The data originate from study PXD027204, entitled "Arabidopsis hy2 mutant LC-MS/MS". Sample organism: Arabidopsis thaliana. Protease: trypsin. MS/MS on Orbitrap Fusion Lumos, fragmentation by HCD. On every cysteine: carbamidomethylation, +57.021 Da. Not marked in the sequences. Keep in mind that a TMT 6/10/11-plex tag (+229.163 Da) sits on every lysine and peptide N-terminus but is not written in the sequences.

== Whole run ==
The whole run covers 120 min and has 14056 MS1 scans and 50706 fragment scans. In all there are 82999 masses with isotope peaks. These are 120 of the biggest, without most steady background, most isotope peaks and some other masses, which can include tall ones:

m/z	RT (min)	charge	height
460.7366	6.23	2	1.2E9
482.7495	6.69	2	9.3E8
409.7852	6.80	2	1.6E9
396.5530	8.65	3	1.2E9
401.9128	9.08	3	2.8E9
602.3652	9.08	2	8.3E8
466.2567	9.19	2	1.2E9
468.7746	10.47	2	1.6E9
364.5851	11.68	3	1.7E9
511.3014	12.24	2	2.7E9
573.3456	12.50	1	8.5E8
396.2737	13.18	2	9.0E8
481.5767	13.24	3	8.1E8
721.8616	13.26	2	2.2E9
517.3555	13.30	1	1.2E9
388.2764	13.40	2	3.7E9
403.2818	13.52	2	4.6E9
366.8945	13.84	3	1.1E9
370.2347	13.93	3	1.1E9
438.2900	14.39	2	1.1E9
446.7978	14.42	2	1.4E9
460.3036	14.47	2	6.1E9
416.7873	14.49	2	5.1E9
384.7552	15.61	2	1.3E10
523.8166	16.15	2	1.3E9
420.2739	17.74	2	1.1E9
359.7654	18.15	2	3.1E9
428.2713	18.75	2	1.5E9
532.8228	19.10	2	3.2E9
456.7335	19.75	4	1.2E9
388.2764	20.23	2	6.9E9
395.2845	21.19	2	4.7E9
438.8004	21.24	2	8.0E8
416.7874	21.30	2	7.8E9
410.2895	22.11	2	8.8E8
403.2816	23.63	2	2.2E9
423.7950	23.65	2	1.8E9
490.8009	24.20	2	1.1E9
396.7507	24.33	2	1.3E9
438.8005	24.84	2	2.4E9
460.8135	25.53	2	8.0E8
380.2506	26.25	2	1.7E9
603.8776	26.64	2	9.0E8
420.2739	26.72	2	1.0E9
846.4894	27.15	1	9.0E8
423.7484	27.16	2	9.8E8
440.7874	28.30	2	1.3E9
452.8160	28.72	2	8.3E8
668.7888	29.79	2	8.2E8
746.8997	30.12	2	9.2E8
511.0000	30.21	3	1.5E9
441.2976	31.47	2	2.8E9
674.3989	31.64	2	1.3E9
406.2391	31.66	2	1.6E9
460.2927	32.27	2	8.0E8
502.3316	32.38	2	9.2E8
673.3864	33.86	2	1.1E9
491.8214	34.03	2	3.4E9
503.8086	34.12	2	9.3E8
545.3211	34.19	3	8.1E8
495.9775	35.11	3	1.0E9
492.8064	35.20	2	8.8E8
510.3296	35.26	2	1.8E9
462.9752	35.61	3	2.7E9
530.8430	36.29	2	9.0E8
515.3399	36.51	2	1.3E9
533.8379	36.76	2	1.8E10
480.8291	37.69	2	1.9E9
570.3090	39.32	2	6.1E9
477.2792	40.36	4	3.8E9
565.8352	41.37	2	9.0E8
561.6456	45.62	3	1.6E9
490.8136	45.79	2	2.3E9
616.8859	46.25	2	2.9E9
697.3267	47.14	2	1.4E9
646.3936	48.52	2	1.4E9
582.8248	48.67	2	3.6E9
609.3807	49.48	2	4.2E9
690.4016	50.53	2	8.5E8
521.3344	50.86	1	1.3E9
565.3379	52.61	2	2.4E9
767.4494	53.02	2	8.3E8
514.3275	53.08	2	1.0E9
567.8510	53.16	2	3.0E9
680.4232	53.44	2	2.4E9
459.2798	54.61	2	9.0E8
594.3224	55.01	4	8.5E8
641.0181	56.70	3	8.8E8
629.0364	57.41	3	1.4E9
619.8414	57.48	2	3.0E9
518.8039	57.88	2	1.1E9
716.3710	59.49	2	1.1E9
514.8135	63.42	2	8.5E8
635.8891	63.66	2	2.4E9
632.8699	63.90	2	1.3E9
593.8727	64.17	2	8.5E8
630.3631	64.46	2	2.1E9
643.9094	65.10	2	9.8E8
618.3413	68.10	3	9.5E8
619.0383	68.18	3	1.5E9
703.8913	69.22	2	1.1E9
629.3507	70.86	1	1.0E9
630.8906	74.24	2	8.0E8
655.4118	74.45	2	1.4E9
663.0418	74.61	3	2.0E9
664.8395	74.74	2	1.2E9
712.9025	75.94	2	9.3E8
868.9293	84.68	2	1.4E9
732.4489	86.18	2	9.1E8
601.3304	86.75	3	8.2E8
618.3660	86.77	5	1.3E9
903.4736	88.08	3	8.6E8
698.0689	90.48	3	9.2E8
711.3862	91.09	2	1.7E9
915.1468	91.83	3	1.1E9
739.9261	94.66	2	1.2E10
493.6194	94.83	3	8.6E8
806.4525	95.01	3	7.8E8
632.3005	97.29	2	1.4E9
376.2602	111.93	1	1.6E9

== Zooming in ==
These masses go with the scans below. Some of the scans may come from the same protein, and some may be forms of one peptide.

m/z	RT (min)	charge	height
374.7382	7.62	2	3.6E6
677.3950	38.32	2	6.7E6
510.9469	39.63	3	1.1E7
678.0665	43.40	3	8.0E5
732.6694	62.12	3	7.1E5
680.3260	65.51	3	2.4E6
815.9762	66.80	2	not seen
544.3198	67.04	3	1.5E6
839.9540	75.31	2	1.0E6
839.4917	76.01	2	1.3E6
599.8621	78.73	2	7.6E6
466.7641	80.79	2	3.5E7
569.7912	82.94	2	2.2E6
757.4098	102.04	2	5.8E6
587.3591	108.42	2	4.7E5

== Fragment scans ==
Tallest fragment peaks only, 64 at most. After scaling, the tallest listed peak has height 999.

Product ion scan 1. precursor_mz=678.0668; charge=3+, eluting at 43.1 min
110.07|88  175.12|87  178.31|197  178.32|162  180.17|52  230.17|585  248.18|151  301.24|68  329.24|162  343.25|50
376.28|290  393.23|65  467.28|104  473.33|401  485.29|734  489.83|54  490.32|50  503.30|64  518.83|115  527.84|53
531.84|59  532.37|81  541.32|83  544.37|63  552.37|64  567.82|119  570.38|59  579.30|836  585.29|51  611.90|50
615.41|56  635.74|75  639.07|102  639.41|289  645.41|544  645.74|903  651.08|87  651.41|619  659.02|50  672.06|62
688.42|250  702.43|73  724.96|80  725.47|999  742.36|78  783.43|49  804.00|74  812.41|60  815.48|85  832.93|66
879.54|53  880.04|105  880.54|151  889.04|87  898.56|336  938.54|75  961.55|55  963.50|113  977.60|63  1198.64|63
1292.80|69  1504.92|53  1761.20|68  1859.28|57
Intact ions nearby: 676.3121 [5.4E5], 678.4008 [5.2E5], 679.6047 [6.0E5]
Peaks accounted for: no ion series assigned
Possible identities: unidentified

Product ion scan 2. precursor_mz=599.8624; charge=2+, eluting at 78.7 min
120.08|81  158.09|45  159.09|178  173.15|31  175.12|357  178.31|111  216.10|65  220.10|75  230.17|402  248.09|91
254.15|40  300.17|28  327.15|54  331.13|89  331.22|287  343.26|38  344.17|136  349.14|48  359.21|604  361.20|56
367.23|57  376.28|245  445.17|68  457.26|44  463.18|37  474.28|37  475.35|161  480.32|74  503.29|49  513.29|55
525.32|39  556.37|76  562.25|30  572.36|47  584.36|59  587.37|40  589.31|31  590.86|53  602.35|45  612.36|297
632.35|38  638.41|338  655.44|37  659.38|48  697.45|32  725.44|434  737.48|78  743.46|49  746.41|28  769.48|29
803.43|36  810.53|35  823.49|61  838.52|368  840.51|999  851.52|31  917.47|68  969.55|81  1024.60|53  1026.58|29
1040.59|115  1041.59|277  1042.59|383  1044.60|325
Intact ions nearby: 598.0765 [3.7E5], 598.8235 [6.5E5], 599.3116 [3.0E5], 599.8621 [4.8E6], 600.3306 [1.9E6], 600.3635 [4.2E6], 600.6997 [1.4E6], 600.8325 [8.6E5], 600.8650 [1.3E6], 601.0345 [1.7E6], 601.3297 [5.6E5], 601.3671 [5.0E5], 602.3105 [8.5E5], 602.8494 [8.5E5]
Peaks accounted for: 158.09 = y1-NH3, 159.09 = imm. W, 175.12 = y1, 230.17 = intact tag, 254.15 = int. PGV, 300.17 = int. LW, 331.22 = a1, 344.17 = y2-NH3, 359.21 = b1, 361.20 = y2, 367.23 = int. PGVL, 457.26 = y3-NH3, 474.28 = y3, 480.32 = int. PGVLL, 513.29 = b3, 584.36 = a4, 587.37 = y4, 590.86 = precursor-H2O²⁺, 612.36 = b4, 697.45 = a5, 725.44 = b5, 743.46 = y6, 810.53 = a6, 823.49 = y7-NH3, 838.52 = b6, 840.51 = y7, 1024.60 = b7
Possible identities: {"EPGVLLWR": "99%"}
Source protein: 2-oxoisovalerate dehydrogenase subunit alpha 1, mitochondrial (At1g21400, Q9LPL5) (or a close relative)

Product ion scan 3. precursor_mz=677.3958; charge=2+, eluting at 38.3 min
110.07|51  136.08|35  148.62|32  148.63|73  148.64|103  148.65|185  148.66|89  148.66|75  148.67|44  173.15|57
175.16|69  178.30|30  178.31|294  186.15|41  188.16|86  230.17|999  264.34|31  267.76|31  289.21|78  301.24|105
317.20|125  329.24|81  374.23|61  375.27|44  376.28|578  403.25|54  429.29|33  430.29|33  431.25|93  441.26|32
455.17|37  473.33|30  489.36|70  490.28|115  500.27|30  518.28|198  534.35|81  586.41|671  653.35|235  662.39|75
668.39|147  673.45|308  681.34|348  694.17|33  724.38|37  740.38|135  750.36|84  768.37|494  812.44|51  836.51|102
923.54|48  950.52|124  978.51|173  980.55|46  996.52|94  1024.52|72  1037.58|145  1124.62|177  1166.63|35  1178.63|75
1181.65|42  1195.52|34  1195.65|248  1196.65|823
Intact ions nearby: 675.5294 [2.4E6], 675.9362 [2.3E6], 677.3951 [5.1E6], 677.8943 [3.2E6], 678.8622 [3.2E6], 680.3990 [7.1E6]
Peaks accounted for: 136.08 = imm. Y, 230.17 = intact tag, 289.21 = a1, 317.20 = b1, 374.23 = b2, 376.28 = y1, 403.25 = a3, 431.25 = b3, 489.36 = y2, 490.28 = a4, 500.27 = b4-H2O, 518.28 = b4, 586.41 = y3, 653.35 = a5, 668.39 = precursor-H2O²⁺, 673.45 = y4, 681.34 = b5, 740.38 = a6, 750.36 = b6-H2O, 768.37 = b6, 836.51 = y5, 923.54 = y6, 950.52 = a8, 978.51 = b8, 1037.58 = y8
Possible identities: {"SGGSYSPLK": "99%"}
Source protein: Multiple organellar RNA editing factor 5, chloroplastic/mitochondrial (MORF5, Q9C7Y2) (or a close relative)

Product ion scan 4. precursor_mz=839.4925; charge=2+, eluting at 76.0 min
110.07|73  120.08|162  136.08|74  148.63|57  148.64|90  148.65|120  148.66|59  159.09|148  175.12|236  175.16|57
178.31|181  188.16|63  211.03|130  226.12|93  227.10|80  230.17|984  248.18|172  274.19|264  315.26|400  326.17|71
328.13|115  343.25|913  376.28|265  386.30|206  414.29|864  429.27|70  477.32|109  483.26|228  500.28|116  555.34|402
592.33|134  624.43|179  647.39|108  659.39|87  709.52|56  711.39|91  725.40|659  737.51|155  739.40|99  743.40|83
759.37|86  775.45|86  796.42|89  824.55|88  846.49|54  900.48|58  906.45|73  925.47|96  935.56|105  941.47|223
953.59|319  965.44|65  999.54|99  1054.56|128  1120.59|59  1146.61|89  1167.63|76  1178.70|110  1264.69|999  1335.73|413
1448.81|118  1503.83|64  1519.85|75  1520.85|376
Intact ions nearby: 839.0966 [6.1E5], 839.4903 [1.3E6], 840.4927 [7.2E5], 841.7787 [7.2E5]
Peaks accounted for: 175.12 = y1, 226.12 = int. PQ, 227.10 = int. EP, 230.17 = intact tag, 274.19 = y2, 315.26 = a1, 326.17 = int. PEV, 343.25 = b1, 386.30 = a2, 414.29 = b2, 483.26 = y4-NH3, 500.28 = y4, 624.43 = b4, 709.52 = a5, 725.40 = y6, 737.51 = b5, 824.55 = b6, 941.47 = y8, 953.59 = b7, 1054.56 = y9, 1167.63 = y10, 1178.70 = b9, 1264.69 = y11, 1335.73 = y12
Possible identities: {"LAPLLSEPQPEVR": "99%"}
Source protein: Regulatory-associated protein of TOR 1 (RAPTOR1, Q93YQ1)

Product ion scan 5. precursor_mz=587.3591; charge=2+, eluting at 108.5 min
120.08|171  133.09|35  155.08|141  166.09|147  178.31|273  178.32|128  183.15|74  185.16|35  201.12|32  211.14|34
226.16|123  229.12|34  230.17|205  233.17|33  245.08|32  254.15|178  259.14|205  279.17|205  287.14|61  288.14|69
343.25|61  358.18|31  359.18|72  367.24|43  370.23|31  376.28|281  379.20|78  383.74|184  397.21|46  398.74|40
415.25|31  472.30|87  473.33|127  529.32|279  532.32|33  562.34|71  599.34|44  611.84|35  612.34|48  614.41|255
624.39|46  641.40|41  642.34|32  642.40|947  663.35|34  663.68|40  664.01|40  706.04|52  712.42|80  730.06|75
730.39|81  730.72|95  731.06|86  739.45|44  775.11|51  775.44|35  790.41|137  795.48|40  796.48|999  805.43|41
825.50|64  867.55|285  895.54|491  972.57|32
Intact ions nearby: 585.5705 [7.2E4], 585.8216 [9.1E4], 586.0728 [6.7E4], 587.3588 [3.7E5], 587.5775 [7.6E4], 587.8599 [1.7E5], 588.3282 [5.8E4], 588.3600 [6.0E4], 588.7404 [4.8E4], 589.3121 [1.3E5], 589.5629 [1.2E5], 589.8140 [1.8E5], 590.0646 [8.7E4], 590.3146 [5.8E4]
Peaks accounted for: 120.08 = imm. F, 155.08 = int. PG, 166.09 = y1, 183.15 = int. LP-CO, 211.14 = int. LP, 230.17 = intact tag, 254.15 = int. PGV, 279.17 = y2, 343.25 = b1, 367.24 = int. LPGV, 397.21 = int. EGLP, 472.30 = b2, 529.32 = b3, 532.32 = y5, 614.41 = a4, 624.39 = b4-H2O, 642.40 = b4, 739.45 = b5, 796.48 = b6, 867.55 = a7, 895.54 = b7
Possible identities: {"LEGLPGVLF": "99%"}
Source protein: Multiple organellar RNA editing factor 5, chloroplastic/mitochondrial (MORF5, Q9C7Y2) (or a close relative)

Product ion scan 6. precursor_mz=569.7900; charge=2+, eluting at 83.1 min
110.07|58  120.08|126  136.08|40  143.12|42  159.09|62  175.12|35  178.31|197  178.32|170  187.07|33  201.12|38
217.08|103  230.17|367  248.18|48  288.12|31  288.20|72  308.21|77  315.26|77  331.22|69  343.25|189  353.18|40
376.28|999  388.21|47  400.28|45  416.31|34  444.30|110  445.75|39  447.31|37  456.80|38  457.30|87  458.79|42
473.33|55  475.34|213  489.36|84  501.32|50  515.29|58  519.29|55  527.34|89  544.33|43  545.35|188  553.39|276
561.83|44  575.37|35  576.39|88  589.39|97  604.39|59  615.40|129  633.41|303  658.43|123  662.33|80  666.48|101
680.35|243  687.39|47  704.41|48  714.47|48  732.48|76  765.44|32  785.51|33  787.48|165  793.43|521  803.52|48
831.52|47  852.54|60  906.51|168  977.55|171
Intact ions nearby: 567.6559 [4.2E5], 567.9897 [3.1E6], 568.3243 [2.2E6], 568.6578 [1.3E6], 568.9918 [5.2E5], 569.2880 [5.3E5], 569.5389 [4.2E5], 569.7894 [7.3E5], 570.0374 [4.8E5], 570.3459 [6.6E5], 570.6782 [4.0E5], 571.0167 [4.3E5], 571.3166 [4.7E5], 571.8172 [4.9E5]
Peaks accounted for: no ion series assigned
Possible identities: no confident match

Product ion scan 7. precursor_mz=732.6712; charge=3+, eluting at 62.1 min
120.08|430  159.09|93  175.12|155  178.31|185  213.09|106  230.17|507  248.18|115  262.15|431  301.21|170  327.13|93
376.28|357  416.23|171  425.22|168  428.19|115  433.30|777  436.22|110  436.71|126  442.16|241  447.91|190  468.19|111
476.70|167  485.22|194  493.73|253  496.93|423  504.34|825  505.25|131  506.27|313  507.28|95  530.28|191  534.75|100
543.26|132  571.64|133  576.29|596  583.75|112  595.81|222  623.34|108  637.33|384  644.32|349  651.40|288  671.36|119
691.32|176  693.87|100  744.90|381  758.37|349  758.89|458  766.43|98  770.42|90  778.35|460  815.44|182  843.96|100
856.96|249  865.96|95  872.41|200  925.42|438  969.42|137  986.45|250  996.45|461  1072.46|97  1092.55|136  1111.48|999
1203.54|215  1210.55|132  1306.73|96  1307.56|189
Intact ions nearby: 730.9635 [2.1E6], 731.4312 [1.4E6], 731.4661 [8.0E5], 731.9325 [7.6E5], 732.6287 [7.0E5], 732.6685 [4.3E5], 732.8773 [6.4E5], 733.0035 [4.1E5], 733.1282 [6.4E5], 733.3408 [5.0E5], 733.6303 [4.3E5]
Peaks accounted for: 120.08 = imm. F, 159.09 = imm. W, 175.12 = y1, 230.17 = intact tag, 262.15 = y2, 301.21 = b1, 416.23 = b2, 505.25 = y4, 530.28 = b3, 576.29 = y5, 644.32 = b4, 691.32 = y6, 758.37 = b5, 778.35 = y7, 872.41 = b6, 925.42 = y8, 969.42 = b7-NH3, 986.45 = b7, 996.45 = y9, 1111.48 = y10, 1210.55 = y11, 1307.56 = y12-NH3
Possible identities: {"ADNNNNNVDAFSDAGWSR": "99%"}
Source protein: Uncharacterized TPR repeat-containing protein At1g05150 (At1g05150, O23052)
Probable second peptide in the scan: YMVFACSDSR, charge 2, m/z 732.84; its peaks: 623.34 = b3, 770.42 = b4, 1072.46 = y9, 1203.54 = b8

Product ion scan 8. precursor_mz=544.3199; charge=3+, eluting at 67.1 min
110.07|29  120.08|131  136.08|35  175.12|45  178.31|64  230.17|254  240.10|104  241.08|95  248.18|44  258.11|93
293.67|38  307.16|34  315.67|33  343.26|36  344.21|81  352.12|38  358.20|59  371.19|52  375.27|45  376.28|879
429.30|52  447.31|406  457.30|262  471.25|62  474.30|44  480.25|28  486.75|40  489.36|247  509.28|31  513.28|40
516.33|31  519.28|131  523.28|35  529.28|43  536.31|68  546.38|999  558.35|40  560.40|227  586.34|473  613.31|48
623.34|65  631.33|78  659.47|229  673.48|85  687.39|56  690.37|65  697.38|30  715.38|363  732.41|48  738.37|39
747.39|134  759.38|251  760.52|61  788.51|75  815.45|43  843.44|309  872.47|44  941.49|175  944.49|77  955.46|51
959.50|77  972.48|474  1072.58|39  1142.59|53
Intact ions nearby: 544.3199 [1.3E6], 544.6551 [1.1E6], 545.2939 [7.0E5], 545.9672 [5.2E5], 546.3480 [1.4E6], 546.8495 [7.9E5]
Peaks accounted for: 230.17 = intact tag, 240.10 = int. EQ-H2O, 258.11 = int. EQ, 344.21 = b1, 371.19 = int. QEL, 376.28 = y1, 429.30 = a2, 457.30 = b2, 489.36 = y2, 546.38 = y3, 558.35 = a3, 586.34 = b3, 659.47 = y4, 687.39 = a4, 697.38 = b4-H2O, 715.38 = b4, 788.51 = y5, 815.45 = a5, 843.44 = b5, 944.49 = a6, 955.46 = b6-NH3, 972.48 = b6, 1142.59 = b8
Possible identities: {"NLEEQELGLK": "99%"}
Source protein: 2-oxoisovalerate dehydrogenase subunit alpha 1, mitochondrial (At1g21400, Q9LPL5)

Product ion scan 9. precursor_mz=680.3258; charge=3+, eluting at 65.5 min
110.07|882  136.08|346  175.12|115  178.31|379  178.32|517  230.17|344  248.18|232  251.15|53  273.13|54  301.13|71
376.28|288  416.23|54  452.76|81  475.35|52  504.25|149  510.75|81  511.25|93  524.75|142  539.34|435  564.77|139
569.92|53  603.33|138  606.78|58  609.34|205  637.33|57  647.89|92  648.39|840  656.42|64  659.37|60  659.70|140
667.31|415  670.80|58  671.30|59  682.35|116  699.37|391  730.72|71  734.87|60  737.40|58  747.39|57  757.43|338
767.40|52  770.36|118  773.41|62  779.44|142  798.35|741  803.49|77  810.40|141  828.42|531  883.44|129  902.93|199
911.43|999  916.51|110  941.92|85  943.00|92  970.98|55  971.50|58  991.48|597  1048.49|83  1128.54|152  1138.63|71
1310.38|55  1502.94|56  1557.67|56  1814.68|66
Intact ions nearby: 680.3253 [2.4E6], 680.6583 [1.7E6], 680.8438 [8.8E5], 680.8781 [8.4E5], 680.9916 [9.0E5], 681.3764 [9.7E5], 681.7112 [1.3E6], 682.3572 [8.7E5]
Peaks accounted for: 110.07 = imm. H, 136.08 = imm. Y, 230.17 = intact tag, 251.15 = int. LH, 273.13 = int. HY-CO, 301.13 = int. HY, 376.28 = y1, 504.25 = b2, 524.75 = b6²⁺, 539.34 = y2, 564.77 = y6²⁺, 667.31 = b3, 670.80 = b8²⁺, 671.30 = b8²⁺ M+1, 682.35 = y3-NH3, 699.37 = y3, 770.36 = a4, 798.35 = b4, 810.40 = y4-H2O, 828.42 = y4, 883.44 = a5, 911.43 = b5, 991.48 = y5, 1048.49 = b6, 1128.54 = y6
Possible identities: {"NCYMLHYECYK": "99%"}
Source protein: 3-ketoacyl-CoA synthase 19 (KCS19, Q9LZ72)

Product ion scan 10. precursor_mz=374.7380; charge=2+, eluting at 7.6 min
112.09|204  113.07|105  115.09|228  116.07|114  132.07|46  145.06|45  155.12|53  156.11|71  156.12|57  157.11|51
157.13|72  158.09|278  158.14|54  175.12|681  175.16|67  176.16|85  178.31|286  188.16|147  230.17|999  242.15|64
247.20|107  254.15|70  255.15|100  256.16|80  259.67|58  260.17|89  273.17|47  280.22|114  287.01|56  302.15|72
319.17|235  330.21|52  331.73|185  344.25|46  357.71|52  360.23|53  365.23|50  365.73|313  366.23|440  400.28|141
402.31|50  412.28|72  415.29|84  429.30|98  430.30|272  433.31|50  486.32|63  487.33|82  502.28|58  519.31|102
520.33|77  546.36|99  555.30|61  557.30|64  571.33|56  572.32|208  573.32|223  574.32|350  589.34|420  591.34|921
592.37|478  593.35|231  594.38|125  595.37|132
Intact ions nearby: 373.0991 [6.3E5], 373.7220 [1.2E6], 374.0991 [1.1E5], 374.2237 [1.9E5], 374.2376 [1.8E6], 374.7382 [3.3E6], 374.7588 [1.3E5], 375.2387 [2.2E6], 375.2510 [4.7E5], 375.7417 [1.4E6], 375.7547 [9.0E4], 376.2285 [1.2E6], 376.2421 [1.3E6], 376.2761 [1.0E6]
Peaks accounted for: no ion series assigned
Possible identities: not identified

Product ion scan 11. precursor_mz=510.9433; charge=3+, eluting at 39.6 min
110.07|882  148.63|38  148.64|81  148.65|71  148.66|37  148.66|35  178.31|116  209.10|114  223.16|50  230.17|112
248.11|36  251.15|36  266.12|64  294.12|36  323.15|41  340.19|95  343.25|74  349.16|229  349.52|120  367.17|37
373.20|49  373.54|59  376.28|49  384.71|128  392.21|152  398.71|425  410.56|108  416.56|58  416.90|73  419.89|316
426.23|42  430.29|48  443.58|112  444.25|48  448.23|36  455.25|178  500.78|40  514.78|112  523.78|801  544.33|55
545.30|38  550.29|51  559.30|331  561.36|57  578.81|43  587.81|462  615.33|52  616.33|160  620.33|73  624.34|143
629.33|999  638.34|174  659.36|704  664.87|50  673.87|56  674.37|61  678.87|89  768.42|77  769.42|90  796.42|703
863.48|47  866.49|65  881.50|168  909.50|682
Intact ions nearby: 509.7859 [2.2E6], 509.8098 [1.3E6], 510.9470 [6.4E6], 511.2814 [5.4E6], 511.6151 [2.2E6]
Peaks accounted for: no ion series assigned
Possible identities: unassigned

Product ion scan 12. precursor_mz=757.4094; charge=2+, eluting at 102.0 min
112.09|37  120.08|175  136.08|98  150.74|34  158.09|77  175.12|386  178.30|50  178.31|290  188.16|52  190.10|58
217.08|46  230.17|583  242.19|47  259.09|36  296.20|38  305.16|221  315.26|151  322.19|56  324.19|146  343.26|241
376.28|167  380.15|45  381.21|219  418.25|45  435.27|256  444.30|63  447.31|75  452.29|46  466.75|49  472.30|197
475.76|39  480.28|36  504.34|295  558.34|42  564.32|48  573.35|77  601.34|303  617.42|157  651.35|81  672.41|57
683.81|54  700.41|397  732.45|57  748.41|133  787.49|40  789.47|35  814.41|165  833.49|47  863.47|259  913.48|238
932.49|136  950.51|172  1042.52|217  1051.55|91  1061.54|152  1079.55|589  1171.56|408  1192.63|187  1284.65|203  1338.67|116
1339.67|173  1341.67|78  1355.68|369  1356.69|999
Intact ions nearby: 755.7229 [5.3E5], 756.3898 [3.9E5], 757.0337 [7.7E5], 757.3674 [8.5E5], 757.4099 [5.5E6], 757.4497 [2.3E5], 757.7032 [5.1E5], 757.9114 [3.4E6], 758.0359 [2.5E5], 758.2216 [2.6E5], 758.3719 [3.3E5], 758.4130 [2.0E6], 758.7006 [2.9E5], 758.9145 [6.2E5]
Peaks accounted for: 112.09 = imm. R-NH3, 120.08 = imm. F, 136.08 = imm. Y, 158.09 = y1-NH3, 175.12 = y1, 217.08 = int. SE, 230.17 = intact tag, 259.09 = int. EE, 305.16 = y2-NH3, 315.26 = a1, 322.19 = y2, 343.26 = b1, 380.15 = int. YSE, 418.25 = y3-NH3, 435.27 = y3, 444.30 = a2, 472.30 = b2, 564.32 = y4, 573.35 = a3, 601.34 = b3, 651.35 = y5, 672.41 = a4, 700.41 = b4, 748.41 = precursor-H2O²⁺, 814.41 = y6, 863.47 = b5, 913.48 = y7, 932.49 = b6-H2O, 950.51 = b6, 1042.52 = y8, 1051.55 = a7, 1061.54 = b7-H2O, 1079.55 = b7, 1171.56 = y9, 1192.63 = b8
Possible identities: {"LEEVYSEIFR": "99%"}
Source protein: 24-methylenesterol C-methyltransferase 3 (SMT3, Q94JS4)

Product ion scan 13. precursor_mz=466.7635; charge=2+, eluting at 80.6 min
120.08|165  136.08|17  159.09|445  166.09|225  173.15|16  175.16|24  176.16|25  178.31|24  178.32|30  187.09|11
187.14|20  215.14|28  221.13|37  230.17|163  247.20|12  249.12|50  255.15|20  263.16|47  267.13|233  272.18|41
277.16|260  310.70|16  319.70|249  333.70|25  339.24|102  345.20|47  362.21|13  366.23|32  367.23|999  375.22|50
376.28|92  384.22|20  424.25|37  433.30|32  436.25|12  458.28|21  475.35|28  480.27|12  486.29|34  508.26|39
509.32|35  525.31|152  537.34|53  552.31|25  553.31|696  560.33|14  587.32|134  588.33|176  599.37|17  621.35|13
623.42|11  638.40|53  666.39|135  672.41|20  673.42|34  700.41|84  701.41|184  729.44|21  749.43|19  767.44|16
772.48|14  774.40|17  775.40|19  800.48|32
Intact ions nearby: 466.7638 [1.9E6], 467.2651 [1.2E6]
Peaks accounted for: no ion series assigned
Possible identities: unknown

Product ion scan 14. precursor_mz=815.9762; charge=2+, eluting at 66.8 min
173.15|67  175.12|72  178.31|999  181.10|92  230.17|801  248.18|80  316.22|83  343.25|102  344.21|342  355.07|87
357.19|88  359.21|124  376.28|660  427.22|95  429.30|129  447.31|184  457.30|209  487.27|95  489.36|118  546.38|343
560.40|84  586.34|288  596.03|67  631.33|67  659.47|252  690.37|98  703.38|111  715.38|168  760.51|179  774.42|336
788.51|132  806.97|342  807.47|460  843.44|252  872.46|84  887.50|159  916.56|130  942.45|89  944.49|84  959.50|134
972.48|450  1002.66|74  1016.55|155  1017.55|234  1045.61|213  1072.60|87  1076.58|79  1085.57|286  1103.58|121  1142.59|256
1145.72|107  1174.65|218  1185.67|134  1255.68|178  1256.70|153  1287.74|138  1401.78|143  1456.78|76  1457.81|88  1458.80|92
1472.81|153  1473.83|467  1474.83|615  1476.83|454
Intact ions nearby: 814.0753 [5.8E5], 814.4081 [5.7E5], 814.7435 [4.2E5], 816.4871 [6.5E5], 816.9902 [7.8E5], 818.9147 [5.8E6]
The same neutral mass as scan 8, in a different charge state and at about the same time. Recurring here: scan 8's b5, b6, b8, y1, y2, y3, y4 and y5.
Peaks accounted for: 230.17 = intact tag, 316.22 = a1, 344.21 = b1, 376.28 = y1, 429.30 = a2, 457.30 = b2, 489.36 = y2, 546.38 = y3, 586.34 = b3, 659.47 = y4, 715.38 = b4, 788.51 = y5, 806.97 = precursor-H2O²⁺, 807.47 = precursor-NH3²⁺, 843.44 = b5, 916.56 = y6, 944.49 = a6, 972.48 = b6, 1045.61 = y7, 1085.57 = b7, 1142.59 = b8, 1174.65 = y8, 1255.68 = b9, 1287.74 = y9
Possible identities: {"NLEEQELGLK": "99%"}
Source protein: 2-oxoisovalerate dehydrogenase subunit alpha 1, mitochondrial (At1g21400, Q9LPL5)
Probable second peptide in the scan: EQGSQLSLLAK, charge 2, m/z 816.49; its peaks: 447.31 = y2, 487.27 = b2, 560.40 = y3, 631.33 = b4, 760.51 = y5, 872.46 = b6, 959.50 = b7, 1145.72 = y9, 1185.67 = b9, 1256.70 = b10

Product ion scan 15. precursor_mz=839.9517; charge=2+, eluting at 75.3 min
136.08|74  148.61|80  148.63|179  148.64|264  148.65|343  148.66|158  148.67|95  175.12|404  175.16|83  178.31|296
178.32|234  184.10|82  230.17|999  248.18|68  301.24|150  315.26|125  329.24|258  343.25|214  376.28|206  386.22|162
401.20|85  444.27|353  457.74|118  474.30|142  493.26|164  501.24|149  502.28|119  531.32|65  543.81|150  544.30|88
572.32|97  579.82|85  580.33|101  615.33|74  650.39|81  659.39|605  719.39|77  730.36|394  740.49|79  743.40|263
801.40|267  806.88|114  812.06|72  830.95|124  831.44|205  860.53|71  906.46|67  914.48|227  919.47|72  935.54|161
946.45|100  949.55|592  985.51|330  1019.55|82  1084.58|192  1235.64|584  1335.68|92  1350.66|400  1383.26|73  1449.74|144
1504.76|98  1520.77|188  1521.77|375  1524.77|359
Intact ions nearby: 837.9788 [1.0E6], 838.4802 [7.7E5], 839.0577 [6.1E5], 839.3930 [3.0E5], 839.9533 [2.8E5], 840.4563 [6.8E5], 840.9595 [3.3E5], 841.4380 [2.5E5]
Peaks accounted for: 136.08 = imm. Y, 175.12 = y1, 230.17 = intact tag, 301.24 = a1, 329.24 = b1, 444.27 = b2, 615.33 = b4, 730.36 = b5, 801.40 = b6, 830.95 = precursor-H2O²⁺, 831.44 = precursor-NH3²⁺, 914.48 = b7, 949.55 = y9, 985.51 = b8, 1084.58 = b9, 1235.64 = y12, 1350.66 = y13
Possible identities: {"VDGNDALAVYSAVR": "99%"}
Source protein: 2-oxoisovalerate dehydrogenase subunit alpha 1, mitochondrial (At1g21400, Q9LPL5)

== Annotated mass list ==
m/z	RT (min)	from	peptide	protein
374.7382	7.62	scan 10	unassigned	-
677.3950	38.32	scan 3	SGGSYSPLK	MORF5 (or a close relative)
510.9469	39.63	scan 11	unassigned	-
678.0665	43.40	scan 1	unassigned	-
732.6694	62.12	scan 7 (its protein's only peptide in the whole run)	ADNNNNNVDAFSDAGWSR	At1g05150 (rests on one peptide)
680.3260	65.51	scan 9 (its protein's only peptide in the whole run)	NCYMLHYECYK	KCS19 (rests on one peptide)
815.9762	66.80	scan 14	NLEEQELGLK	At1g21400
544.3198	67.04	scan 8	NLEEQELGLK	At1g21400
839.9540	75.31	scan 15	VDGNDALAVYSAVR	At1g21400
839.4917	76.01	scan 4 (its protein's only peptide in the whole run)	LAPLLSEPQPEVR	RAPTOR1 (rests on one peptide)
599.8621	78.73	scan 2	EPGVLLWR	At1g21400 (or a close relative)
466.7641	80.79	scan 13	unassigned	-
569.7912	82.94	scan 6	unassigned	-
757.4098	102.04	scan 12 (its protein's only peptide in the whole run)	LEEVYSEIFR	SMT3 (rests on one peptide)
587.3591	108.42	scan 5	LEGLPGVLF	MORF5 (or a close relative)

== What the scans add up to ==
- Scans 2, 8, 14 and 15: 3 peptides of 2-oxoisovalerate dehydrogenase subunit alpha 1, mitochondrial (At1g21400, Q9LPL5). These scans cover residues 188-195, 326-339 and 447-456 of its 472 residues. 1 of the peptides could also come from a close relative.
- Scans 3 and 5: 2 peptides of Multiple organellar RNA editing factor 5, chloroplastic/mitochondrial (MORF5, Q9C7Y2). These scans cover residues 63-71 and 158-166 of its 229 residues. Each could also come from a close relative.